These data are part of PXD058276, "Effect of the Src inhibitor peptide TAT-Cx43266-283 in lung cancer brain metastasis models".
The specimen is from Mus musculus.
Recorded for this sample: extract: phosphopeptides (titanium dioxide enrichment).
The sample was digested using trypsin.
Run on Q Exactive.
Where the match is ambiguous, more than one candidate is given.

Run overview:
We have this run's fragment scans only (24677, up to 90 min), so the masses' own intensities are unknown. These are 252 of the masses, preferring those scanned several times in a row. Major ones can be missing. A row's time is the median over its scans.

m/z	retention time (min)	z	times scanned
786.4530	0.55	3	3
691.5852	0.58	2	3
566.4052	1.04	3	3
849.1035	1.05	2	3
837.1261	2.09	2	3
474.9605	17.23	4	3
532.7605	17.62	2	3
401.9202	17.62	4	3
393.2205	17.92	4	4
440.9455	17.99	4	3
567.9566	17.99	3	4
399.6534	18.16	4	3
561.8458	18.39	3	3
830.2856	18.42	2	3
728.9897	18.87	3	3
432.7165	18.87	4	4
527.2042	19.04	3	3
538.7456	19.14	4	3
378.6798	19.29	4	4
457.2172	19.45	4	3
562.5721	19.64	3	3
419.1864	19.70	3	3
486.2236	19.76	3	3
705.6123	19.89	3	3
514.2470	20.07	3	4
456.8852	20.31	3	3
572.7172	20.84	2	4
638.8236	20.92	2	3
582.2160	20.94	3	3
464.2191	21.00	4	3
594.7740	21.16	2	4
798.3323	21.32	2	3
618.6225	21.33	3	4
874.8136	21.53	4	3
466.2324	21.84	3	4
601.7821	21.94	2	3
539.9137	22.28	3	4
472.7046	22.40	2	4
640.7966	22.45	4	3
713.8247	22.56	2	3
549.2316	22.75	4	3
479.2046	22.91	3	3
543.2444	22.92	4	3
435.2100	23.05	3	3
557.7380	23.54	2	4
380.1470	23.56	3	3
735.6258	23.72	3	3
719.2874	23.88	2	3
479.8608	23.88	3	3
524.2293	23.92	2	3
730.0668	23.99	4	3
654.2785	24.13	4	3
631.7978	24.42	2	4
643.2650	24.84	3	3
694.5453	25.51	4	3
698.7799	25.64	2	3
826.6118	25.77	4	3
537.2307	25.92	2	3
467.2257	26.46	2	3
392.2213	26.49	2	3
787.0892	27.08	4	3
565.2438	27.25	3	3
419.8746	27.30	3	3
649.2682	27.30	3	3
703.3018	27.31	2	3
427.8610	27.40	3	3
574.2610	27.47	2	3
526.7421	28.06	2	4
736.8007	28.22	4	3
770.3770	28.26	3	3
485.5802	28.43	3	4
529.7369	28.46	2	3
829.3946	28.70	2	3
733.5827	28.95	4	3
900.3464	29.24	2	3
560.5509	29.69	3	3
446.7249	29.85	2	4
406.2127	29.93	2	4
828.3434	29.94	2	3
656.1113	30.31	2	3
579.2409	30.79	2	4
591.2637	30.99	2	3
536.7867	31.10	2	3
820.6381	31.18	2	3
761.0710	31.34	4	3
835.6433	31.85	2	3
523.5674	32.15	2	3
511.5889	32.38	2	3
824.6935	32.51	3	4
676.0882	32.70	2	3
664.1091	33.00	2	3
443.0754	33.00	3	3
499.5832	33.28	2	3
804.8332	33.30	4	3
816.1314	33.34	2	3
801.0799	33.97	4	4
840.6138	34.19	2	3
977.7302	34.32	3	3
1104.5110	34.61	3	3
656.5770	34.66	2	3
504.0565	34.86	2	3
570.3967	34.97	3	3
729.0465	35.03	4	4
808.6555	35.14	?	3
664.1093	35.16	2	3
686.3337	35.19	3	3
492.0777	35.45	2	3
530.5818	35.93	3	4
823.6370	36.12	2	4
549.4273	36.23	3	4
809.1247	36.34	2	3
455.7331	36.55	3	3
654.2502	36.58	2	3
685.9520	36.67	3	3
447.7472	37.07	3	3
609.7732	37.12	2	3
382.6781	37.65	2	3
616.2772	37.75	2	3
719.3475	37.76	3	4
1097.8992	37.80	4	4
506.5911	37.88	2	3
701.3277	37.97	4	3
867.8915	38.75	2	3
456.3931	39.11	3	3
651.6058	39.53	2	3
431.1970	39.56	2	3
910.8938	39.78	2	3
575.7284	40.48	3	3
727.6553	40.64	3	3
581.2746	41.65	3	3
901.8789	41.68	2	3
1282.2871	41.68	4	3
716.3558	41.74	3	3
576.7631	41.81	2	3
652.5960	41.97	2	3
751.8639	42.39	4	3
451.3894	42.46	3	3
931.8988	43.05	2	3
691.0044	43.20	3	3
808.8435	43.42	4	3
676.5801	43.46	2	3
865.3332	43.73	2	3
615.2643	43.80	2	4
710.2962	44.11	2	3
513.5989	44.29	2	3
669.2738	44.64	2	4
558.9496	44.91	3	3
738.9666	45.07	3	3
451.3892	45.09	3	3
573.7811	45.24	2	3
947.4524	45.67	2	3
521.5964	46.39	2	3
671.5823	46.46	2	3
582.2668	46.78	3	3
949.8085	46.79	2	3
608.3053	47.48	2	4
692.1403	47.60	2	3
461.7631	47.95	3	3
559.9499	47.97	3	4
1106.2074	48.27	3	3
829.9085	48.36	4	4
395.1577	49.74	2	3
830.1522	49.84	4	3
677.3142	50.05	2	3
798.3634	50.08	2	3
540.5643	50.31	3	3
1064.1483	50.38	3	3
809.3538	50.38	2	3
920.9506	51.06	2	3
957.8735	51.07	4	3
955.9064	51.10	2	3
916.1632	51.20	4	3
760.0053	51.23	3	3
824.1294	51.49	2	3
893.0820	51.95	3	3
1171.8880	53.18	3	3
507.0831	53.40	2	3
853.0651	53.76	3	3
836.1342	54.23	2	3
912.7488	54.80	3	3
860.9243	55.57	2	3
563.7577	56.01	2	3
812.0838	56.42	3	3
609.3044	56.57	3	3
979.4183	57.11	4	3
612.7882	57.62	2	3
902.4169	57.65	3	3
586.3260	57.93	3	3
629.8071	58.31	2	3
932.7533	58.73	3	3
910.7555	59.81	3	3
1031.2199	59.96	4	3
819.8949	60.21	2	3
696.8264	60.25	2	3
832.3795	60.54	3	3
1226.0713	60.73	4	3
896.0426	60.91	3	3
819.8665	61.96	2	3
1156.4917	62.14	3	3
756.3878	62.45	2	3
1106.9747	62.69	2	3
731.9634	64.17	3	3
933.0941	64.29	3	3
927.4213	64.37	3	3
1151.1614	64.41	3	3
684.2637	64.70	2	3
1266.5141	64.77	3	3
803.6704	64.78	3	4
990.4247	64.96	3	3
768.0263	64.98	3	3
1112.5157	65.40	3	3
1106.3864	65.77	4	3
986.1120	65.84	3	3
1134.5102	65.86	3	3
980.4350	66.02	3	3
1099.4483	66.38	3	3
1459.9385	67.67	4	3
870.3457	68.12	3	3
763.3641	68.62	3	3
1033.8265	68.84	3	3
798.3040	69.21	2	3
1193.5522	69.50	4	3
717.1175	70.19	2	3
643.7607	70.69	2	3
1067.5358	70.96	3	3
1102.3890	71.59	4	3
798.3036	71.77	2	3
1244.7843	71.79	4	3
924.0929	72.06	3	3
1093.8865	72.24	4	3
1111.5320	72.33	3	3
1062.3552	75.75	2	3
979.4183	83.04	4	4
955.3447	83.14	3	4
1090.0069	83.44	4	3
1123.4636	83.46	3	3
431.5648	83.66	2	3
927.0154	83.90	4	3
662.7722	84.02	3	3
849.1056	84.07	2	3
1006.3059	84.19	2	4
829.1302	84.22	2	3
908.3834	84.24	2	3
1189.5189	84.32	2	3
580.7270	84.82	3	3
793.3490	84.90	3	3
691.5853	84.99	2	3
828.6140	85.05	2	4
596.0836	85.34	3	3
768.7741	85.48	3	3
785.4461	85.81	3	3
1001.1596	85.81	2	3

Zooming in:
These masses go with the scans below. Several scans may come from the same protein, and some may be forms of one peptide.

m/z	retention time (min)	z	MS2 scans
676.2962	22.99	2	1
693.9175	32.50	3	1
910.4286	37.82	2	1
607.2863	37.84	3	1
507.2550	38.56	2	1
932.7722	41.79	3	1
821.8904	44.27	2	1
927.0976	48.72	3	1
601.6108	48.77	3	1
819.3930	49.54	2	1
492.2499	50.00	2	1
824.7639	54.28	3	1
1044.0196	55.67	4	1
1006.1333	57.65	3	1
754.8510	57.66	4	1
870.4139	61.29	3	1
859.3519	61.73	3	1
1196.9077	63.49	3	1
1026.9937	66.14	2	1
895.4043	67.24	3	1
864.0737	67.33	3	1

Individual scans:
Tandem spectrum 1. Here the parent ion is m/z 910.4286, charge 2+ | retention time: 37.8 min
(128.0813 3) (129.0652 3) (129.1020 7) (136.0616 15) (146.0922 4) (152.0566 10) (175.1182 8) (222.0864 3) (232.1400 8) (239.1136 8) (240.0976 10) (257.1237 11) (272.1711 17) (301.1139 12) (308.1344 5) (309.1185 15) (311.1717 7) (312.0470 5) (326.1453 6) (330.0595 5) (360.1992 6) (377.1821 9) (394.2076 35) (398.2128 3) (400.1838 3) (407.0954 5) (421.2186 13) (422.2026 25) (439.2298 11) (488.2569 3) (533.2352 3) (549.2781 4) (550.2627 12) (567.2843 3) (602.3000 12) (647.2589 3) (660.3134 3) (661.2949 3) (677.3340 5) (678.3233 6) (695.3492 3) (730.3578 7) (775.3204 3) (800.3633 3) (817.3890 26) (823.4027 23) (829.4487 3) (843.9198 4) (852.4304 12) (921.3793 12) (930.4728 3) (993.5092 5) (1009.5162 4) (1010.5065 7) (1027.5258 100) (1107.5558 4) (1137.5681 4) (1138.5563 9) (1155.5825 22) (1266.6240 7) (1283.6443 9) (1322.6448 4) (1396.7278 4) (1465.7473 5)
Explained peaks: {"y1": 175.1182, "y2": 232.1400, "b2-H2O": 239.1136, "b2-NH3": 240.0976, "b2": 257.1237, "b3-H3PO4": 326.1453, "y3": 360.1992, "b3-NH3": 407.0954, "b4-H3PO4": 439.2298, "y4": 488.2569, "b5-H3PO4": 567.2843, "y5": 602.3000, "b5-H2O": 647.2589, "b6-H3PO4": 695.3492, "y6": 730.3578, "y7-NH3": 800.3633, "y7": 817.3890, "y8": 930.4728, "y9-H2O": 1009.5162, "y9-NH3": 1010.5065, "y9": 1027.5258, "y10-H2O": 1137.5681, "y10-NH3": 1138.5563, "y10": 1155.5825, "y11-NH3": 1266.6240, "y11": 1283.6443, "y12": 1396.7278, "y13-H3PO4": 1465.7473}
Call: QQS[Phospho]LQQPLSQNQQGR
Confidence: near certain, 99%
Other possibilities: none
From: Isoform 4 of Synaptotagmin-7 (Syt7, Q9R0N7-4) (or a close relative)

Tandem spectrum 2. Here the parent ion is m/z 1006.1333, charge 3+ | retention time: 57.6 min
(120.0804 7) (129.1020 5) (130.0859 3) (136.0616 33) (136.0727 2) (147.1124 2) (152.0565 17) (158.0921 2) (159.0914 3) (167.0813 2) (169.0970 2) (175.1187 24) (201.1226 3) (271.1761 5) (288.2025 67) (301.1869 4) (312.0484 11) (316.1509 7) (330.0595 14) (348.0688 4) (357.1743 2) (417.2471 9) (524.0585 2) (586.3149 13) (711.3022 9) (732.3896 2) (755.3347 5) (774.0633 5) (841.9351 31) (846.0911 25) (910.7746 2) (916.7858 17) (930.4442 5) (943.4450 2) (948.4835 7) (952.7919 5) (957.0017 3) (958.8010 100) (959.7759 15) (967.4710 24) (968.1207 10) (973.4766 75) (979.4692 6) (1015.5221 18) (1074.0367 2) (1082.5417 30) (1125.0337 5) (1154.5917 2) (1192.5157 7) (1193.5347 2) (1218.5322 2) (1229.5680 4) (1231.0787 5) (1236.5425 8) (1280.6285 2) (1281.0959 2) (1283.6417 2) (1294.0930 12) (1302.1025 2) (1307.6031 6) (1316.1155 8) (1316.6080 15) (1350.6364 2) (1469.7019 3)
Explained peaks: {"y1-NH3": 158.0921, "imm(W)": 159.0914, "int. PA": 169.0970, "y1": 175.1187, "y2-NH3": 271.1761, "y2": 288.2025, "int. SVE": 316.1509, "y3": 417.2471, "y9 2+": 586.3149, "y6": 732.3896, "b7-H3PO4": 755.3347, "y13 2+": 841.9351, "y23 3+": 916.7858, "precursor-H3PO4 3+": 973.4766, "y8": 1015.5221, "y18-NH3 2+": 1074.0367, "y18 2+": 1082.5417, "y9-NH3": 1154.5917, "b12-H3PO4": 1236.5425, "y10-NH3": 1283.6417, "b23-H3PO4 2+": 1316.1155, "b23-H3PO4 2+ iso1": 1316.6080}
Call: TS[Phospho]PDSERPPASEPVWERPWSVEEIR
Confidence: likely, 65%
Other possibilities: T[Phospho]SPDSERPPASEPVWERPWSVEEIR (long shot, 15%); TSPDS[Phospho]ERPPASEPVWERPWSVEEIR (long shot, 10%)
The peaks do not settle the modification site.
From: WASH complex subunit 2 (Washc2, Q6PGL7)

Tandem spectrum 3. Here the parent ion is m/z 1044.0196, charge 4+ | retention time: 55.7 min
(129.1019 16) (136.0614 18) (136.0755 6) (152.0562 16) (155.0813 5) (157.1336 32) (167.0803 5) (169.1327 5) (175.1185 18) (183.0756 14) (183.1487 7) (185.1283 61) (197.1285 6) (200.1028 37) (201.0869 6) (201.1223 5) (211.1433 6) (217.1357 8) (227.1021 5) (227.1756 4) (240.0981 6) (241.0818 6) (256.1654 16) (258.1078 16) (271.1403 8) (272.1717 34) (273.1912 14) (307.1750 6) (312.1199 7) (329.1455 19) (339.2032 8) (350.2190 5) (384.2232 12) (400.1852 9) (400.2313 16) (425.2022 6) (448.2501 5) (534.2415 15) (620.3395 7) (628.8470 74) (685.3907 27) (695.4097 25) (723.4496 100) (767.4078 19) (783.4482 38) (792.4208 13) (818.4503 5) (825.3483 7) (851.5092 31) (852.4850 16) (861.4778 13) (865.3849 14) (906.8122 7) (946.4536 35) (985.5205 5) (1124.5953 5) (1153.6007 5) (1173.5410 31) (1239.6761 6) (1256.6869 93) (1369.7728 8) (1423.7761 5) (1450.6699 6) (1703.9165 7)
Explained peaks: {"int. GP": 155.0813, "a2": 157.1336, "int. PV-CO": 169.1327, "y1": 175.1185, "int. EA-H2O": 183.0756, "int. LP-CO": 183.1487, "b2": 185.1283, "int. PV": 197.1285, "int. AQ": 200.1028, "int. EA": 201.0869, "int. VT": 201.1223, "int. LP": 211.1433, "int. LL": 227.1756, "int. QE-H2O": 240.0981, "b3": 256.1654, "int. QE": 258.1078, "int. AAQ": 271.1403, "y2": 272.1717, "int. AQE": 329.1455, "int. QPL": 339.2032, "b4": 384.2232, "int. AAQE": 400.1852, "y3": 400.2313, "int. PNGHQ": 534.2415, "y11-NH3 2+": 620.3395, "y11 2+": 628.8470, "y12 2+": 685.3907, "y6": 723.4496, "y14 2+": 783.4482, "y7": 851.5092, "y16-H3PO4 2+": 861.4778, "y11": 1256.6869, "y12": 1369.7728, "b28-NH3 2+": 1450.6699}
Call: LAAQESSEAEDVTVDRGPVAQLSSS[Phospho]PVLPNGHQPLLQPR
Confidence: toss-up, 60%
Other possibilities: LAAQESSEAEDVTVDRGPVAQLSS[Phospho]SPVLPNGHQPLLQPR (long shot, 10%); LAAQES[Phospho]SEAEDVTVDRGPVAQLSSSPVLPNGHQPLLQPR (long shot, 5%); LAAQESS[Phospho]EAEDVTVDRGPVAQLSSSPVLPNGHQPLLQPR (long shot, 5%)
The peaks do not settle the modification site.
From: WASH complex subunit 2 (Washc2, Q6PGL7)

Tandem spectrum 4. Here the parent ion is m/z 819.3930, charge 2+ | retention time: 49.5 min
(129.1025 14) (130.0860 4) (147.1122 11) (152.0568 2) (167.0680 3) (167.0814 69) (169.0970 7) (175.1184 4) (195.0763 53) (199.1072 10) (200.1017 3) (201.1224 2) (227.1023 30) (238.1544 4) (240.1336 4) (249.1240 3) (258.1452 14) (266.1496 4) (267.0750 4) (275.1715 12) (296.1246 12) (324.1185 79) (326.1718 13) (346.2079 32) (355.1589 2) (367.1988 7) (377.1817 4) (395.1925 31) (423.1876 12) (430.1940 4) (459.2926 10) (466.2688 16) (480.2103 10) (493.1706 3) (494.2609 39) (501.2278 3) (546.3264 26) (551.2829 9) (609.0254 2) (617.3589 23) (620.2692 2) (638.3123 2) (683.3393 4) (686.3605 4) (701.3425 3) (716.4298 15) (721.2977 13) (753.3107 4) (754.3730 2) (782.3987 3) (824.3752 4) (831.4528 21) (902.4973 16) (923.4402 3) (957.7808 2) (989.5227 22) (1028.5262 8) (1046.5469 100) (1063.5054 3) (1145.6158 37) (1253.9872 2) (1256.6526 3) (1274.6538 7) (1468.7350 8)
Explained peaks: {"y1-H2O": 129.1025, "y1-NH3": 130.0860, "y1": 147.1122, "b2-H3PO4": 169.0970, "int. PE-CO": 199.1072, "int. AQ": 200.1017, "int. SI": 201.1224, "int. PE": 227.1023, "y2-NH3": 258.1452, "b3-H3PO4": 266.1496, "b2": 267.0750, "y2": 275.1715, "int. PEV": 326.1718, "y3": 346.2079, "b4-H3PO4": 395.1925, "y4": 459.2926, "b4": 493.1706, "b5-H3PO4": 494.2609, "y5": 546.3264, "b6-H3PO4": 551.2829, "y6": 617.3589, "b7-H3PO4": 638.3123, "y14 2+": 686.3605, "y7": 716.4298, "b9-H3PO4": 824.3752, "y8": 831.4528, "y9": 902.4973, "b10-H3PO4": 923.4402, "y10": 989.5227, "y11-H2O": 1028.5262, "y11": 1046.5469, "y12": 1145.6158, "y13-H2O": 1256.6526, "y13": 1274.6538}
Call: VS[Phospho]PEVGSADVASIAQK
Confidence: near certain, 99%
Other possibilities: none
From: WASH complex subunit 2 (Washc2, Q6PGL7)

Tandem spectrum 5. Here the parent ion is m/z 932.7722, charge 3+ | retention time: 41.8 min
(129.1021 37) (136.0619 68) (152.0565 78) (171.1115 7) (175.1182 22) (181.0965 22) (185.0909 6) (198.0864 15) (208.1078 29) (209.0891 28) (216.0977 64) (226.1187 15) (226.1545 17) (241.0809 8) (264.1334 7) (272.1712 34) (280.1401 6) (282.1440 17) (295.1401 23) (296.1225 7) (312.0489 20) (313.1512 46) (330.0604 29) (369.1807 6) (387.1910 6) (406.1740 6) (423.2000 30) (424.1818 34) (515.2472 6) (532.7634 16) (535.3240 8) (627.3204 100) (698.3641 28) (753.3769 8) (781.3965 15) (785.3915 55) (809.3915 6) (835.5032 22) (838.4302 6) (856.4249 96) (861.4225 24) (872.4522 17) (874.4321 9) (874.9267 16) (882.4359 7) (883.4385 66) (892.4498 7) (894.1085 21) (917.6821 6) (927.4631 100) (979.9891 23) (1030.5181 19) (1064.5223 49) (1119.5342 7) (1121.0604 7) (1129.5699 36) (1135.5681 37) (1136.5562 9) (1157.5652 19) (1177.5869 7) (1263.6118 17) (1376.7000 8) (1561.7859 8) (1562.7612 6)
Explained peaks: {"int. LG": 171.1115, "y1": 175.1182, "int. PS": 185.0909, "int. SQ-H2O": 198.0864, "b2-H2O": 208.1078, "b2-NH3": 209.0891, "int. SQ": 216.0977, "b2": 226.1187, "y2": 272.1712, "int. AHA": 280.1401, "b3-H2O": 295.1401, "b3-NH3": 296.1225, "b3": 313.1512, "y3-NH3": 369.1807, "b4-H2O": 423.2000, "b4-NH3": 424.1818, "int. PTTSQ": 515.2472, "y11 2+": 532.7634, "y6": 627.3204, "y7": 698.3641, "y16 2+": 781.3965, "y8": 785.3915, "b8-H2O": 809.3915, "y9-H2O": 838.4302, "y9": 856.4249, "y18-H3PO4 2+": 872.4522, "y10": 927.4631, "y20-H3PO4 2+": 979.9891, "y21-H3PO4 2+": 1030.5181, "y11": 1064.5223, "y23-H3PO4 2+": 1129.5699, "y12": 1135.5681, "y13": 1263.6118, "y14": 1376.7000, "y16": 1561.7859}
Call: QPSQPTTSQS[Phospho]LGQLQAHAASAPGSNPR
Confidence: very likely, 90%
Other possibilities: QPSQPTTS[Phospho]QSLGQLQAHAASAPGSNPR (long shot, 10%)
The peaks do not settle the modification site.
From: Isoform 4 of Synaptotagmin-7 (Syt7, Q9R0N7-4) (or a close relative)

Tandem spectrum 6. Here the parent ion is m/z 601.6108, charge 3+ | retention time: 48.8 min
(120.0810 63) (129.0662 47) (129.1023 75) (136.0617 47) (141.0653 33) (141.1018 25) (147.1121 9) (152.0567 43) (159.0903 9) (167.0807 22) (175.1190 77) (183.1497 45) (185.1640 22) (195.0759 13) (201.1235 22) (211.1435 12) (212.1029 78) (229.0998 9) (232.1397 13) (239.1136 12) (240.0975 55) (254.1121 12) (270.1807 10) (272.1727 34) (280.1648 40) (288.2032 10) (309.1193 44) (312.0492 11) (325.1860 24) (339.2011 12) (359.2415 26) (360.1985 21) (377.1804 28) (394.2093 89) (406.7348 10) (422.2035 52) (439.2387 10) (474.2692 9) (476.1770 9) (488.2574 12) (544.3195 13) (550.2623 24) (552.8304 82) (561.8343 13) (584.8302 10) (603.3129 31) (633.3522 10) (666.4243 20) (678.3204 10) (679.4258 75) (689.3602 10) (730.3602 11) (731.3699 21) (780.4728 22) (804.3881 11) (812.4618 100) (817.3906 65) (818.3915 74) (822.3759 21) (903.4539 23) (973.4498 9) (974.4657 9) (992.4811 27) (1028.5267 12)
Relative to scan 1, this peptide measures about 17.03 Da lighter. Recurring here: that scan's y1, y2, y3, y4, y6 and y7. Shifted by that mass: that scan's b2 to 240.0975.
Explained peaks: {"y1": 175.1190, "a2": 212.1029, "y2": 232.1397, "b2": 240.0975, "b3-H3PO4": 309.1193, "int. QPL": 339.2011, "y3": 360.1985, "b4-H3PO4": 422.2035, "y4": 488.2574, "b5-H3PO4": 550.2623, "b6-H3PO4": 678.3204, "y6": 730.3602, "y7": 817.3906}
Call: [Gln->pyro-Glu]-QQS[Phospho]LQQPLSQNQQGR
Confidence: near certain, 99%
Other possibilities: none
From: Isoform 4 of Synaptotagmin-7 (Syt7, Q9R0N7-4) (or a close relative)

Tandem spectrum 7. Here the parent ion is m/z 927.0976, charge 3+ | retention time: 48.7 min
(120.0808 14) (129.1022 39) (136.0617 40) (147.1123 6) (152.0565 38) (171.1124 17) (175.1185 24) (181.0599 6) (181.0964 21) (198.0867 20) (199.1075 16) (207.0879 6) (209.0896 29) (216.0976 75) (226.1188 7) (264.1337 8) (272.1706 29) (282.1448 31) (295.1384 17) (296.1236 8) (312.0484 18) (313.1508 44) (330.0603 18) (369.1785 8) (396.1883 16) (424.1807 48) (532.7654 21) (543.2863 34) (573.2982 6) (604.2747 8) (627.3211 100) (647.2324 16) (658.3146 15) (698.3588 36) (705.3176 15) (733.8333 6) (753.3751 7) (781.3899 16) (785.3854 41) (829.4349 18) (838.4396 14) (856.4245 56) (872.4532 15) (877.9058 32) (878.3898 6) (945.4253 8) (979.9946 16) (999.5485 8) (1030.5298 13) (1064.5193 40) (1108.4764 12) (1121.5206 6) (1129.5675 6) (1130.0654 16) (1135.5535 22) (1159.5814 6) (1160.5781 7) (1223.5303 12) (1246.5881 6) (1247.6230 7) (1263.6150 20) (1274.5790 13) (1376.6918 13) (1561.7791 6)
Against scan 5, this peptide measures about 17.02 Da lighter. Shared peaks include scan 5's y9, y11, y11 2+, y12, y13, y14, y16 and y16 2+. Moved by the same mass: that scan's b2 to 209.0896, b3 to 296.1236.
Explained peaks: {"int. LG": 171.1124, "y1": 175.1185, "a2": 181.0964, "int. SQ-H2O": 198.0867, "int. PT": 199.1075, "b2": 209.0896, "int. SQ": 216.0976, "int. QP": 226.1188, "y2": 272.1706, "int. PSQ-H2O": 295.1384, "b3": 296.1236, "int. PSQ": 313.1508, "a4": 396.1883, "b4": 424.1807, "y11 2+": 532.7654, "b6-H2O": 604.2747, "y6": 627.3211, "y7": 698.3588, "b7-H2O": 705.3176, "y16 2+": 781.3899, "y8": 785.3854, "y9": 856.4245, "y18-H3PO4 2+": 872.4532, "y20-H3PO4 2+": 979.9946, "y11": 1064.5193, "y22-NH3 2+": 1121.5206, "y23-H3PO4 2+": 1129.5675, "y12": 1135.5535, "y13-NH3": 1246.5881, "y13": 1263.6150, "y14": 1376.6918, "y16": 1561.7791}
Call: [Gln->pyro-Glu]-QPSQPTTSQS[Phospho]LGQLQAHAASAPGSNPR
Confidence: very likely, 85%
Other possibilities: [Gln->pyro-Glu]-QPSQPTTS[Phospho]QSLGQLQAHAASAPGSNPR (long shot, 10%)
The peaks do not settle the modification site.
From: Isoform 4 of Synaptotagmin-7 (Syt7, Q9R0N7-4) (or a close relative)

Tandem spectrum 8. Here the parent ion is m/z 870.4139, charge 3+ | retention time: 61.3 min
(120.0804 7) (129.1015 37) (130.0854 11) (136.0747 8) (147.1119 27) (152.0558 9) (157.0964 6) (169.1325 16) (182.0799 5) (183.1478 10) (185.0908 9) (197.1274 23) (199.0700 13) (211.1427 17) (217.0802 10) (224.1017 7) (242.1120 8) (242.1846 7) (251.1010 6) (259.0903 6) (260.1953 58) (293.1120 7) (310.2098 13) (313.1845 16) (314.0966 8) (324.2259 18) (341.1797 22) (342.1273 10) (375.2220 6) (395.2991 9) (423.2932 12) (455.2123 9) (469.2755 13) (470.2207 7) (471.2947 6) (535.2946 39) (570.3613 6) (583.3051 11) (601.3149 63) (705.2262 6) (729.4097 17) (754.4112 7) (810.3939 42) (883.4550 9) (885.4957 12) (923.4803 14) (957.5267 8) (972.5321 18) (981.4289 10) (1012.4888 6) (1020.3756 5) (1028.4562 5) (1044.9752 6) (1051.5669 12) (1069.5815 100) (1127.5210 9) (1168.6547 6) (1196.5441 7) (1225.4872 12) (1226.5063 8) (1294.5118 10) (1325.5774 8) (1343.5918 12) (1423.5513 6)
Explained peaks: {"imm(F)": 120.0804, "y1-H2O": 129.1015, "y1-NH3": 130.0854, "y1": 147.1119, "int. GV": 157.0964, "a2": 169.1325, "int. PL-CO": 183.1478, "int. PS": 185.0908, "b2": 197.1274, "int. SE-H2O": 199.0700, "int. PL": 211.1427, "int. SE": 217.0802, "int. PSG-H2O": 224.1017, "int. PSG": 242.1120, "y2-H2O": 242.1846, "int. EE": 259.0903, "y2": 260.1953, "b3": 310.2098, "int. PLL": 324.2259, "int. VPSG": 341.1797, "int. PED": 342.1273, "y3": 375.2220, "a4": 395.2991, "b4": 423.2932, "int. PEDL": 455.2123, "int. PSGVK": 469.2755, "int. KPED": 470.2207, "int. PLLF": 471.2947, "y10 2+": 535.2946, "b5": 570.3613, "y5-H2O": 583.3051, "y5": 601.3149, "y6": 729.4097, "b7-H3PO4": 754.4112, "b8-H3PO4": 883.4550, "y8": 885.4957, "y9": 972.5321, "b8": 981.4289, "b9-H3PO4": 1012.4888, "b19-NH3 2+": 1044.9752, "y10-H2O": 1051.5669, "y10": 1069.5815, "b10-H3PO4": 1127.5210, "y11": 1168.6547, "b10": 1225.4872, "b11-H2O": 1294.5118, "b12-H3PO4": 1343.5918, "b12-H2O": 1423.5513}
Call: VPLLFS[Phospho]DEEDSEVPSGVKPEDLK
Confidence: very likely, 95%
Other possibilities: none
From: WASH complex subunit 2 (Washc2, Q6PGL7)

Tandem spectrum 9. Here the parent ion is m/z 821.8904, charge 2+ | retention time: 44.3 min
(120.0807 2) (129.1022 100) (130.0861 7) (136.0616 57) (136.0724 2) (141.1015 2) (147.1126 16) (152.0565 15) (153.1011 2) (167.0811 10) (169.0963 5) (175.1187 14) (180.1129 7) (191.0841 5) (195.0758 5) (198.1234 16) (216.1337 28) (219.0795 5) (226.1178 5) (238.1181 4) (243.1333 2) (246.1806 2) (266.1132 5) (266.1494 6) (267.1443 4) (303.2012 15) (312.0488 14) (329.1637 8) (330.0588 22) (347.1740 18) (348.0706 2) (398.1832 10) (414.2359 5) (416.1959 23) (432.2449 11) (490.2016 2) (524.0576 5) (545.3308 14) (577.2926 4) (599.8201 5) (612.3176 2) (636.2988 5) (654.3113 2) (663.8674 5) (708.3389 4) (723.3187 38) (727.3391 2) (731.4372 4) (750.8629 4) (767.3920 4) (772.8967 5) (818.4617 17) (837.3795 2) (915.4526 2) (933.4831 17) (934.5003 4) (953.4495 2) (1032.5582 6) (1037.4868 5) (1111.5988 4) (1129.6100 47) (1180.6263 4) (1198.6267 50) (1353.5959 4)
Explained peaks: {"y1-H2O": 129.1022, "y1-NH3": 130.0861, "y1": 147.1126, "a2": 191.0841, "int. SK-H2O": 198.1234, "int. SK": 216.1337, "b2": 219.0795, "int. LE": 243.1333, "y2": 246.1806, "y3": 303.2012, "b3-H2O": 329.1637, "b3": 347.1740, "y4-H2O": 414.2359, "b4-H3PO4": 416.1959, "y4": 432.2449, "y5": 545.3308, "y12-H3PO4 2+": 599.8201, "b6-H3PO4": 612.3176, "y13-H3PO4 2+": 663.8674, "b7-H3PO4": 727.3391, "precursor-H3PO4 2+": 772.8967, "y8": 818.4617, "y9": 933.4831, "y10": 1032.5582, "y11-H2O": 1111.5988, "y11": 1129.6100, "y12-H3PO4": 1198.6267}
Call: MSKS[Phospho]PVDSSVLEGVK
Confidence: near certain, 99%
Other possibilities: none
From: PEX5-related protein (Pex5l, D3YYH0)

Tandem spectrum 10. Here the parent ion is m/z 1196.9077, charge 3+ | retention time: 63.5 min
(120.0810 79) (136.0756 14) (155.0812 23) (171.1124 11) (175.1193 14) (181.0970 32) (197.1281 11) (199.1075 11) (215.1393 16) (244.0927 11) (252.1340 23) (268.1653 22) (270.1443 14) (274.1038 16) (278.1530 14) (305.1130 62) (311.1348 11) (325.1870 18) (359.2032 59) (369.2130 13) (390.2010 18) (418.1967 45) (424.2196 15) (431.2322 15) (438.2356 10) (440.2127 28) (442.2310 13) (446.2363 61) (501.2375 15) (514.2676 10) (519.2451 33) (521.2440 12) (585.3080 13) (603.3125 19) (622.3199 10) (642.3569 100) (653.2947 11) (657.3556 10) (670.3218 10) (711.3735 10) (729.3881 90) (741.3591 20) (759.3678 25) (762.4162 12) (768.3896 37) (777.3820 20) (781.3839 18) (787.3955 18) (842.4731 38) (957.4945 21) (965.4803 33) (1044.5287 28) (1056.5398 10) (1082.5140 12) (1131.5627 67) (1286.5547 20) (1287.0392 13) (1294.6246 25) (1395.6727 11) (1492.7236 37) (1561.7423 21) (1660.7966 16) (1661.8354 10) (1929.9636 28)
Explained peaks: no assignments
Call: not identified

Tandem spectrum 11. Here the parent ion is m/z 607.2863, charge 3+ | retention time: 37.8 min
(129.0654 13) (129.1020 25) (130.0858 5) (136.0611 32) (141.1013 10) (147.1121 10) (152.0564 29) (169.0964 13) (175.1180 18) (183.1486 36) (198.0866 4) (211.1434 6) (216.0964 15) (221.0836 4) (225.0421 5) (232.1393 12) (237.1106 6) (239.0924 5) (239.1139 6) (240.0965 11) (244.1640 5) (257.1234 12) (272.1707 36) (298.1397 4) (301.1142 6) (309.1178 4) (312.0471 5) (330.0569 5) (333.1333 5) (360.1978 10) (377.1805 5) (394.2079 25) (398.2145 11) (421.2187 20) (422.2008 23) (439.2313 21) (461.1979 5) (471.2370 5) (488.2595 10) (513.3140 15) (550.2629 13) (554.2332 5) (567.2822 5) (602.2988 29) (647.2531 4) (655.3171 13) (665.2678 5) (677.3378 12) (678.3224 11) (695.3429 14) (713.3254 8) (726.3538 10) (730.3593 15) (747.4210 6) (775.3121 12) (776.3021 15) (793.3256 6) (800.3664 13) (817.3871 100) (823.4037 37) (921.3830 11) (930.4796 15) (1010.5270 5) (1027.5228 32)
Same neutral mass as scan 1, at another charge and at about the same time. Shared peaks include scan 1's y2, y3, y4, y5, y6, y7, y8 and y9.
Explained peaks: {"y1": 175.1180, "int. PL-CO": 183.1486, "int. SQ-H2O": 198.0866, "int. PL": 211.1434, "int. SQ": 216.0964, "y2": 232.1393, "b2-H2O": 239.1139, "b2-NH3": 240.0965, "b2": 257.1234, "y3": 360.1978, "b4-H3PO4": 439.2313, "y4-NH3": 471.2370, "y4": 488.2595, "b5-H3PO4": 567.2822, "y5": 602.2988, "b5-H2O": 647.2531, "b5": 665.2678, "b6-H3PO4": 695.3429, "y6-NH3": 713.3254, "y6": 730.3593, "b6-H2O": 775.3121, "b6-NH3": 776.3021, "b6": 793.3256, "y7-NH3": 800.3664, "y7": 817.3871, "y8": 930.4796, "y9": 1027.5228}
Call: QQS[Phospho]LQQPLSQNQQGR
Confidence: near certain, 99%
Other possibilities: none
From: Isoform 4 of Synaptotagmin-7 (Syt7, Q9R0N7-4) (or a close relative)

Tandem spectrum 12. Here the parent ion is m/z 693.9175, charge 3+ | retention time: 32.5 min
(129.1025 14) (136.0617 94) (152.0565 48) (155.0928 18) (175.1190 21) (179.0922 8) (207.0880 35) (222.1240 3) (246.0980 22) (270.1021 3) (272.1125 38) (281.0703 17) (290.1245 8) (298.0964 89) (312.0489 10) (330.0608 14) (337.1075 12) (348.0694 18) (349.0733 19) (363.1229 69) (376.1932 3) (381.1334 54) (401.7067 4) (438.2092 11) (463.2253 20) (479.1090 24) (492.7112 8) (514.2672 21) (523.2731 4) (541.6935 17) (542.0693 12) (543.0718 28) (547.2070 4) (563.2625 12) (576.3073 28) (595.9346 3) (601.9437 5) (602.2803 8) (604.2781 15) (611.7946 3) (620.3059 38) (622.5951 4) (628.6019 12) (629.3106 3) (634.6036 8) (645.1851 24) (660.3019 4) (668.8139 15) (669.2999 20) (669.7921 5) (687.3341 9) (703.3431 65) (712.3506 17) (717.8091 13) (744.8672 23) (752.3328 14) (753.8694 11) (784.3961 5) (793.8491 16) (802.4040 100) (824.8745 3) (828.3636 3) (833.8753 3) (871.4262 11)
Explained peaks: {"y1": 175.1190, "a2": 270.1021, "b2": 298.0964, "y3": 376.1932, "b3-H3PO4": 381.1334, "y7 2+": 401.7067, "y4": 463.2253, "b3": 479.1090, "y9-H3PO4 2+": 514.2672, "y9 2+": 563.2625, "y5": 576.3073, "y11-H3PO4 2+": 620.3059, "b5-H3PO4": 645.1851, "y11 2+": 669.2999, "y6-H2O": 687.3341, "y13-H3PO4 2+": 752.3328, "y7-H2O": 784.3961, "y7": 802.4040, "y8-H3PO4": 871.4262}
Call: HC[Carbamidomethyl]T[Phospho]PS[Phospho]PDRS[Phospho]PELSSNR
Confidence: near certain, 99%
Other possibilities: none
From: RNA-binding protein 15 (Rbm15, Q0VBL3)

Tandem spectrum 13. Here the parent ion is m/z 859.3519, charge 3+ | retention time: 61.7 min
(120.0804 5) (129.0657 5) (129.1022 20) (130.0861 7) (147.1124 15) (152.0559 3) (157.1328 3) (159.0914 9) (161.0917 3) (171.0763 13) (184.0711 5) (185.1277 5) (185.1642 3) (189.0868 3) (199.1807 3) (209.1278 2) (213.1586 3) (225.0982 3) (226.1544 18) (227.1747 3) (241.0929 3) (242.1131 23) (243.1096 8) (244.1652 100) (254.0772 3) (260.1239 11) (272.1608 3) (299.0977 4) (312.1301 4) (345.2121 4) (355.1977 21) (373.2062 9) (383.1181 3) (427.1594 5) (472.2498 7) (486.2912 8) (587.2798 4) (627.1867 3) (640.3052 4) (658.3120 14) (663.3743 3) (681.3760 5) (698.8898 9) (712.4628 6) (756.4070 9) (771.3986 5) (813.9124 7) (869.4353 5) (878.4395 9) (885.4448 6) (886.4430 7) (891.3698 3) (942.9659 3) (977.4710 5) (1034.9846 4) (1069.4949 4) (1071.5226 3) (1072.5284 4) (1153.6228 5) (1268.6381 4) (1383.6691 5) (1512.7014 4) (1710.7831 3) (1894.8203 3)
Explained peaks: {"b2": 129.0657, "y1-H2O": 129.1022, "y1-NH3": 130.0861, "y1": 147.1124, "int. LI-CO": 199.1807, "b3-H2O": 225.0982, "y2-H2O": 226.1544, "int. LI": 227.1747, "b3": 243.1096, "y2": 244.1652, "b4-H3PO4": 312.1301, "y3-H2O": 355.1977, "y3": 373.2062, "b5-H3PO4": 427.1594, "y4": 486.2912, "y11 2+": 663.3743, "y12 2+": 698.8898, "y6": 712.4628, "y13 2+": 756.4070, "y14 2+": 813.9124, "y15-H2O 2+": 869.4353, "y15 2+": 878.4395, "y16 2+": 942.9659, "y17-H3PO4 2+": 977.4710, "y18-H3PO4 2+": 1034.9846}
Call: AGNS[Phospho]DS[Phospho]EEDDANERVDLILEPK
Confidence: near certain, 99%
Other possibilities: none
From: WASH complex subunit 2 (Washc2, Q6PGL7)

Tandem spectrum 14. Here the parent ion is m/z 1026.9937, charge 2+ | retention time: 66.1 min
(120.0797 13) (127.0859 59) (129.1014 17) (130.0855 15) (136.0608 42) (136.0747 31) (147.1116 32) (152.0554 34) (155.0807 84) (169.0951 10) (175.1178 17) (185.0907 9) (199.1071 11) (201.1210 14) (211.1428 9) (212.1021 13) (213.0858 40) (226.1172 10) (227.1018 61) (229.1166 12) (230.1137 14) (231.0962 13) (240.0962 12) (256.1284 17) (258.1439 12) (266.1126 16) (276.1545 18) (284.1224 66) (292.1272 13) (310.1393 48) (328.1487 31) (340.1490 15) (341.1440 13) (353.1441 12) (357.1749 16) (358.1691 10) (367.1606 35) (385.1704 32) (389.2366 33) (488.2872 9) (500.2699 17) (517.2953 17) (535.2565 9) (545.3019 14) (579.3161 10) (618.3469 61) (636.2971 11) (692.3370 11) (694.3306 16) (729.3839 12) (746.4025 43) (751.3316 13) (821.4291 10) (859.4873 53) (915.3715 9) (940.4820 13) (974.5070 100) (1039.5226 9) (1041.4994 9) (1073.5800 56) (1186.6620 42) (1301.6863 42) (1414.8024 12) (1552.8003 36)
Explained peaks: {"a2": 127.0859, "y1-H2O": 129.1014, "y1-NH3": 130.0855, "y1": 147.1116, "b2": 155.0807, "int. PE-CO": 199.1071, "int. SL": 201.1210, "int. QT-H2O": 212.1021, "int. ET-H2O": 213.0858, "int. PE": 227.1018, "int. LD": 229.1166, "int. QT": 230.1137, "int. ET": 231.0962, "a3": 256.1284, "y2-H2O": 258.1439, "b3-H2O": 266.1126, "y2": 276.1545, "b3": 284.1224, "int. PET-H2O": 310.1393, "int. PET": 328.1487, "a4": 357.1749, "int. QTQ": 358.1691, "b4-H2O": 367.1606, "b4": 385.1704, "y3": 389.2366, "y4-NH3": 500.2699, "y4": 517.2953, "y5": 618.3469, "y6": 746.4025, "y7": 859.4873, "y8": 974.5070, "y9": 1073.5800, "y10": 1186.6620, "y11": 1301.6863}
Call: GPETS[Phospho]SLDLVDIQTQLEK
Confidence: toss-up, 50%
Other possibilities: GPETSS[Phospho]LDLVDIQTQLEK (toss-up, 45%)
The peaks do not settle the modification site.
From: PEX5-related protein (Pex5l, D3YYH0)

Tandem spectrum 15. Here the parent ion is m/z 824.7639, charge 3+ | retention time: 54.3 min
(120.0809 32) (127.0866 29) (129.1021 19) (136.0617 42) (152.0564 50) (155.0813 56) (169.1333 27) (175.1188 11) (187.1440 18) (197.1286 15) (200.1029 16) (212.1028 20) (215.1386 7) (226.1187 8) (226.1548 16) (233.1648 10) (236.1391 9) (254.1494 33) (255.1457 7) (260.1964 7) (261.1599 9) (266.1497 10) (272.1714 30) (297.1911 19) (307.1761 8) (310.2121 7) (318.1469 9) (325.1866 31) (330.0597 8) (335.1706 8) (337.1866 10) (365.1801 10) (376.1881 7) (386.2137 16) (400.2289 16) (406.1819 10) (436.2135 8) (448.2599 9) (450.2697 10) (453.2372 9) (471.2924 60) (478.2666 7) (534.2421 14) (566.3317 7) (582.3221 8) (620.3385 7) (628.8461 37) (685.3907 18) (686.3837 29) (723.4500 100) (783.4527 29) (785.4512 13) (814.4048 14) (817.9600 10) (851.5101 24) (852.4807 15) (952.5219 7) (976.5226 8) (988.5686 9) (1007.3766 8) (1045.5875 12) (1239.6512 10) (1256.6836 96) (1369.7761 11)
Explained peaks: {"a2": 127.0866, "b2": 155.0813, "int. PV-CO": 169.1333, "y1": 175.1188, "int. PV": 197.1286, "int. AQ": 200.1029, "int. PN": 212.1028, "int. QP": 226.1187, "a3": 226.1548, "b3-H2O": 236.1391, "b3": 254.1494, "y2-NH3": 255.1457, "y2": 272.1714, "a4": 297.1911, "b4-H2O": 307.1761, "int. PVL": 310.2121, "b4": 325.1866, "y3": 400.2289, "int. PNGH": 406.1819, "int. PNGHQ": 534.2421, "b6": 566.3317, "y11-NH3 2+": 620.3385, "y11 2+": 628.8461, "y12 2+": 685.3907, "y6": 723.4500, "y14 2+": 783.4527, "y15-H3PO4 2+": 817.9600, "y7": 851.5101, "y8": 988.5686, "y9": 1045.5875, "y11-NH3": 1239.6512, "y11": 1256.6836, "y12": 1369.7761}
Call: GPVAQLSSS[Phospho]PVLPNGHQPLLQPR
Confidence: very likely, 95%
Other possibilities: none
From: WASH complex subunit 2 (Washc2, Q6PGL7)

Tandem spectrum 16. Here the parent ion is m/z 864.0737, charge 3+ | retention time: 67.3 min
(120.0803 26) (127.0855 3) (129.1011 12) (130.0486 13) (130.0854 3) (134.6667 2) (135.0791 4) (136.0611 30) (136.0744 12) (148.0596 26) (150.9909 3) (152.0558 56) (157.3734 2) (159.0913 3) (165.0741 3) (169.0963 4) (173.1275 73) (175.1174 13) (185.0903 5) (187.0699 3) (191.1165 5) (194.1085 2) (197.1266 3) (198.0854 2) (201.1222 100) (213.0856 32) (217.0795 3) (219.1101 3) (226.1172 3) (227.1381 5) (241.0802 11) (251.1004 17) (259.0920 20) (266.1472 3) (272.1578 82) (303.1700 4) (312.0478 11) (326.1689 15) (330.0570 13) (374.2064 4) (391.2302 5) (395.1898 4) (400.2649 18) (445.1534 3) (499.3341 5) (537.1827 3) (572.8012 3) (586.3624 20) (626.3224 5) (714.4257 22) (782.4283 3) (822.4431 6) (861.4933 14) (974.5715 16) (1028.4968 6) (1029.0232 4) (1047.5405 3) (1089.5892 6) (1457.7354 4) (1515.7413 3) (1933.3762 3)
Explained peaks: {"imm(F)": 120.0803, "a2": 173.1275, "y1": 175.1174, "int. PD-CO": 185.0903, "int. EG": 187.0699, "int. AF-CO": 191.1165, "b2": 201.1222, "int. PD": 213.0856, "int. SE": 217.0795, "int. AF": 219.1101, "b3": 272.1578, "int. PDL": 326.1689, "y3": 400.2649, "y4": 499.3341, "y5": 586.3624, "y6": 714.4257, "y7": 861.4933, "y8": 974.5715, "y9": 1089.5892}
Call: SLAFPDLSEGSS[Phospho]TEDLFQSVKPR
Confidence: long shot, 30%
Other possibilities: SLAFPDLS[Phospho]EGSSTEDLFQSVKPR (long shot, 25%); SLAFPDLSEGS[Phospho]STEDLFQSVKPR (long shot, 20%); SLAFPDLSEGSST[Phospho]EDLFQSVKPR (long shot, 10%)
The peaks do not settle the modification site.
From: WASH complex subunit 2 (Washc2, Q6PGL7)

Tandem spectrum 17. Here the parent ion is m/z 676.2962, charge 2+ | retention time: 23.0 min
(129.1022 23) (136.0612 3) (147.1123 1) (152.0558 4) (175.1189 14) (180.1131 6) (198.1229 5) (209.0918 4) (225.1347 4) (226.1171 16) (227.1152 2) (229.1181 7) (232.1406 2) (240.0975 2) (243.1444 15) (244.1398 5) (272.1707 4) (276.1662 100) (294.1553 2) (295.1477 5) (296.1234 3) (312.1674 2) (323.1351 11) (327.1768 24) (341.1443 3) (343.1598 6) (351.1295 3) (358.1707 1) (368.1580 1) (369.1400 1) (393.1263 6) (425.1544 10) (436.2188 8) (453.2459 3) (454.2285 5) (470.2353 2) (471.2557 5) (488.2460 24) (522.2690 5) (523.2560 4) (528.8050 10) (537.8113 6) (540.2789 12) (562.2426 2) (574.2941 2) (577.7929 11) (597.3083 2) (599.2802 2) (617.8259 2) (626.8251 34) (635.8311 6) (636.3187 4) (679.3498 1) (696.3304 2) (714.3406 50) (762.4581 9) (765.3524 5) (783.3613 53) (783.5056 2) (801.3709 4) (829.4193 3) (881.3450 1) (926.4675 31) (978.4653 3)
Explained peaks: {"y1": 175.1189, "b2": 229.1181, "int. NK": 243.1444, "y2": 276.1662, "b3": 343.1598, "int. DNK": 358.1707, "b6 2+": 368.1580, "b4-H2O": 453.2459, "b4-NH3": 454.2285, "y4-H2O": 470.2353, "b4": 471.2557, "y4": 488.2460, "b5-H3PO4": 540.2789, "y9 2+": 562.2426, "y5-H2O": 599.2802, "y6-H2O": 696.3304, "y6": 714.3406, "y7-H3PO4": 783.3613, "y7": 881.3450}
Call: LDNKS[Phospho]PEPDTR
Confidence: near certain, 99%
Other possibilities: none
From: Little elongation complex subunit 1 (Ice1, E9Q286)

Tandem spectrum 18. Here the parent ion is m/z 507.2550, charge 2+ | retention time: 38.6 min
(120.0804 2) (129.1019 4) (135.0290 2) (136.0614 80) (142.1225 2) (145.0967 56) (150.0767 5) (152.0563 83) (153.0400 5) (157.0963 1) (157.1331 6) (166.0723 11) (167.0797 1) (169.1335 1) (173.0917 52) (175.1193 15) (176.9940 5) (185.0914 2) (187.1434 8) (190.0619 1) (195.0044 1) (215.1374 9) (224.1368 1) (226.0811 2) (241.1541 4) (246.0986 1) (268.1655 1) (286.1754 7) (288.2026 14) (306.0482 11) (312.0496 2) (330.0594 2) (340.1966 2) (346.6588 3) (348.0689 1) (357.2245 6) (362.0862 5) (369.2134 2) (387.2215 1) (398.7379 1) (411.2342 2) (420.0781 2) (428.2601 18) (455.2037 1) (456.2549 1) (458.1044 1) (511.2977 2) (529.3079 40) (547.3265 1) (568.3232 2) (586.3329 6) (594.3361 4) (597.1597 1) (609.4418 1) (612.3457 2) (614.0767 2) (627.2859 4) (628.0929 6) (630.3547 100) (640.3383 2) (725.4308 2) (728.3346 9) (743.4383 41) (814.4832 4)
Explained peaks: {"a2": 145.0967, "b2": 173.0917, "y1": 175.1193, "int. IT-CO": 187.1434, "int. IT": 215.1374, "b3-H2O": 268.1655, "b3": 286.1754, "y2": 288.2026, "y3-H3PO4": 357.2245, "b4-H2O": 369.2134, "b4": 387.2215, "y4-H3PO4": 428.2601, "y3": 455.2037, "y5-H3PO4": 529.3079, "y5": 627.2859, "y6-H3PO4": 630.3547, "y6": 728.3346, "y7-H3PO4": 743.4383, "y8-H3PO4": 814.4832}
Call: TAITTAS[Phospho]IR
Confidence: near certain, 99%
Other possibilities: none
From: Hyccin 2 (Hycc2, Q8C729)

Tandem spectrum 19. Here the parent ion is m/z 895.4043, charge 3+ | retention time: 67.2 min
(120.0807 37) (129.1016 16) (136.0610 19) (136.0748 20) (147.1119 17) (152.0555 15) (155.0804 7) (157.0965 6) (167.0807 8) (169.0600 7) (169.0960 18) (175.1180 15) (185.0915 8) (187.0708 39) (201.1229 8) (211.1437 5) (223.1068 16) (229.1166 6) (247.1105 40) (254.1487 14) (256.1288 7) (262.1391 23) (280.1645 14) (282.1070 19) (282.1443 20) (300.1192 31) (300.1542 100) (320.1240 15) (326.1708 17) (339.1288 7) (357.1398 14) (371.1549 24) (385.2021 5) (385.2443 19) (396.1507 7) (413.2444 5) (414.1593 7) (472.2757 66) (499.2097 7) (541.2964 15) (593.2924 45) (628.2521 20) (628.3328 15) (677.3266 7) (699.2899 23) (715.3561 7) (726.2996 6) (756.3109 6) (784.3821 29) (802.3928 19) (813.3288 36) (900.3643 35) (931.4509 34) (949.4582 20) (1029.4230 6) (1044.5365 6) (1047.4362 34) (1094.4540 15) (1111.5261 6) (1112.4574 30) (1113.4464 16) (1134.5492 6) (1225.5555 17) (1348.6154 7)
Explained peaks: {"imm(F)": 120.0807, "y1-H2O": 129.1016, "y1": 147.1119, "int. GP": 155.0804, "int. PS-CO": 157.0965, "int. PS-H2O": 167.0807, "b2-H2O": 169.0600, "int. PA": 169.0960, "int. PS": 185.0915, "b2": 187.0708, "int. DI-CO": 201.1229, "int. LP": 211.1437, "int. DI": 229.1166, "int. PAS": 256.1288, "y2": 262.1391, "int. PSD-H2O": 282.1070, "b3-H2O": 282.1443, "int. PSD": 300.1192, "b3": 300.1542, "int. PLD": 326.1708, "int. GPSD": 357.1398, "int. PASD": 371.1549, "a4": 385.2443, "b4": 413.2444, "y4": 472.2757, "int. PASDQ": 499.2097, "y5-H3PO4": 541.2964, "int. PASDQE": 628.2521, "y6-H3PO4": 628.3328, "y7-H3PO4": 715.3561, "y6": 726.2996, "y8-H3PO4": 802.3928, "y7": 813.3288, "y8": 900.3643, "y9-H3PO4": 949.4582, "y9-H2O": 1029.4230, "y9": 1047.4362, "b11": 1111.5261, "b13": 1225.5555}
Call: EGLLPASDQEAGGPSDIFSSSS[Phospho]PLDK
Confidence: very likely, 95%
Other possibilities: none
From: WASH complex subunit 2 (Washc2, Q6PGL7)

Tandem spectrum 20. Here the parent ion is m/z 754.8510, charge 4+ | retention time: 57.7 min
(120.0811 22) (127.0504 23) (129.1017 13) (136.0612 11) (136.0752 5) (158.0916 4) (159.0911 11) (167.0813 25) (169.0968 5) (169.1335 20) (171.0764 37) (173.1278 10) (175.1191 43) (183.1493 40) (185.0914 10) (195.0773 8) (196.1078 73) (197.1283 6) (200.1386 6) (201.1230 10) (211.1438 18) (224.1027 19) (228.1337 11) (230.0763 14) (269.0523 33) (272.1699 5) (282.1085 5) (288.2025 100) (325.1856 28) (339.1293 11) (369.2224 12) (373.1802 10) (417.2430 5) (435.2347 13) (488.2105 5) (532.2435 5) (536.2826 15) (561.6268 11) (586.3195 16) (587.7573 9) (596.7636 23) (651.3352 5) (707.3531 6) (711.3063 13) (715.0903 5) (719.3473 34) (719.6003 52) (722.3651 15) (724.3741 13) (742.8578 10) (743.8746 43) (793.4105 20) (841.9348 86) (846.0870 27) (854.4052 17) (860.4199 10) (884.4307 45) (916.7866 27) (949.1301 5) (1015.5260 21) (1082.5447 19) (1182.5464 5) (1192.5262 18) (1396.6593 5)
Explained peaks: {"y1-NH3": 158.0916, "imm(W)": 159.0911, "int. PA": 169.0968, "int. PV-CO": 169.1335, "b2-H3PO4": 171.0764, "y1": 175.1191, "int. PV": 197.1283, "b2": 269.0523, "y2": 288.2025, "int. SER": 373.1802, "y3": 417.2430, "int. DSER": 488.2105, "y13 3+": 561.6268, "y9 2+": 586.3195, "y11 2+": 743.8746, "y12 2+": 793.4105, "y13 2+": 841.9348, "y21 3+": 846.0870, "y22 3+": 884.4307, "y23 3+": 916.7866, "y8": 1015.5260, "y18 2+": 1082.5447}
Call: TS[Phospho]PDSERPPASEPVWERPWSVEEIR
Confidence: very likely, 95%
Other possibilities: none
From: WASH complex subunit 2 (Washc2, Q6PGL7)

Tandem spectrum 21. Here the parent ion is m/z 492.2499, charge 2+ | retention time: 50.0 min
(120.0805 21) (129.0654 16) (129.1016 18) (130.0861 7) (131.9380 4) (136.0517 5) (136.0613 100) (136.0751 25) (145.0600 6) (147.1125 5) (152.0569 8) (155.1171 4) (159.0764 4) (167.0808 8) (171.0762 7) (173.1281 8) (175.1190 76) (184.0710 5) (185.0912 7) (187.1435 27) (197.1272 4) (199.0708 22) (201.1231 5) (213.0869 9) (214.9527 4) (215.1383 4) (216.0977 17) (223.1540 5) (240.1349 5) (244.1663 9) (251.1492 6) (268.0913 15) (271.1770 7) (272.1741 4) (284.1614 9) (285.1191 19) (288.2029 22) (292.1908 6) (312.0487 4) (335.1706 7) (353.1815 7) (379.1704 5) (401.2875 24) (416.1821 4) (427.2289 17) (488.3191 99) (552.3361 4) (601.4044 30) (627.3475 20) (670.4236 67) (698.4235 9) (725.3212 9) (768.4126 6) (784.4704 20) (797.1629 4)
Explained peaks: {"int. LS-CO": 173.1281, "y1": 175.1190, "b2-NH3": 199.0708, "int. LS": 201.1231, "b2": 216.0977, "y2-NH3": 271.1770, "b3-H3PO4": 285.1191, "y2": 288.2029, "y3": 401.2875, "y4": 488.3191, "y5": 601.4044, "y6-H3PO4": 670.4236, "y7-H3PO4": 784.4704}
Call: TNS[Phospho]LSLIR
Confidence: near certain, 99%
Other possibilities: none
From: Hyccin 2 (Hycc2, Q8C729)

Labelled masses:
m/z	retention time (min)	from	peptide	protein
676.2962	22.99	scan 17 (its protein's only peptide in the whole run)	LDNKS[Phospho]PEPDTR	Ice1 (rests on one peptide)
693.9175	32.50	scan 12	HC[Carbamidomethyl]T[Phospho]PS[Phospho]PDRS[Phospho]PELSSNR	Rbm15
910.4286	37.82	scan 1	QQS[Phospho]LQQPLSQNQQGR	Syt7 (or a close relative)
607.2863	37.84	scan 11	QQS[Phospho]LQQPLSQNQQGR	Syt7 (or a close relative)
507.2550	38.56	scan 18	TAITTAS[Phospho]IR	Hycc2
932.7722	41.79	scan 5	QPSQPTTSQS[Phospho]LGQLQAHAASAPGSNPR (site uncertain)	Syt7 (or a close relative)
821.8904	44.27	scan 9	MSKS[Phospho]PVDSSVLEGVK	Pex5l
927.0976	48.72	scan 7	[Gln->pyro-Glu]-QPSQPTTSQS[Phospho]LGQLQAHAASAPGSNPR (site uncertain)	Syt7 (or a close relative)
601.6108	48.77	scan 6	[Gln->pyro-Glu]-QQS[Phospho]LQQPLSQNQQGR	Syt7 (or a close relative)
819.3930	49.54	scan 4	VS[Phospho]PEVGSADVASIAQK	Washc2
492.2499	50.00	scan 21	TNS[Phospho]LSLIR	Hycc2
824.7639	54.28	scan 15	GPVAQLSSS[Phospho]PVLPNGHQPLLQPR	Washc2
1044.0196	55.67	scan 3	LAAQESSEAEDVTVDRGPVAQLSSS[Phospho]PVLPNGHQPLLQPR (site uncertain)	Washc2
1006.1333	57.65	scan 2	TS[Phospho]PDSERPPASEPVWERPWSVEEIR (site uncertain)	Washc2
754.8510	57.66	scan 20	TS[Phospho]PDSERPPASEPVWERPWSVEEIR	Washc2
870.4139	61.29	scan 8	VPLLFS[Phospho]DEEDSEVPSGVKPEDLK	Washc2
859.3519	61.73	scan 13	AGNS[Phospho]DS[Phospho]EEDDANERVDLILEPK	Washc2
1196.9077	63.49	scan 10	unknown	-
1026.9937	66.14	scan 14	GPETS[Phospho]SLDLVDIQTQLEK (site uncertain)	Pex5l
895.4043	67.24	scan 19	EGLLPASDQEAGGPSDIFSSSS[Phospho]PLDK	Washc2
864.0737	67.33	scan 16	SLAFPDLSEGSS[Phospho]TEDLFQSVKPR (site uncertain)	Washc2

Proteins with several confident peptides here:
- Scans 1, 5, 6, 7 and 11: 2 peptides of Isoform 4 of Synaptotagmin-7 (Syt7, Q9R0N7-4). These scans cover residues 105-146 of its 567 residues. Each could also come from a close relative.
- Scans 2, 3, 4, 8, 13, 15, 16, 19 and 20: 8 peptides of WASH complex subunit 2 (Washc2, Q6PGL7). These scans cover residues 4-28, 154-175, 718-740, 746-787, 1043-1081 and 1162-1184 of its 1334 residues.
- Scans 9 and 14: 2 peptides of PEX5-related protein (Pex5l, D3YYH0). These scans cover residues 124-141 and 409-423 of its 591 residues.
- Scans 18 and 21: 2 peptides of Hyccin 2 (Hycc2, Q8C729). These scans cover residues 315-323 and 440-447 of its 530 residues.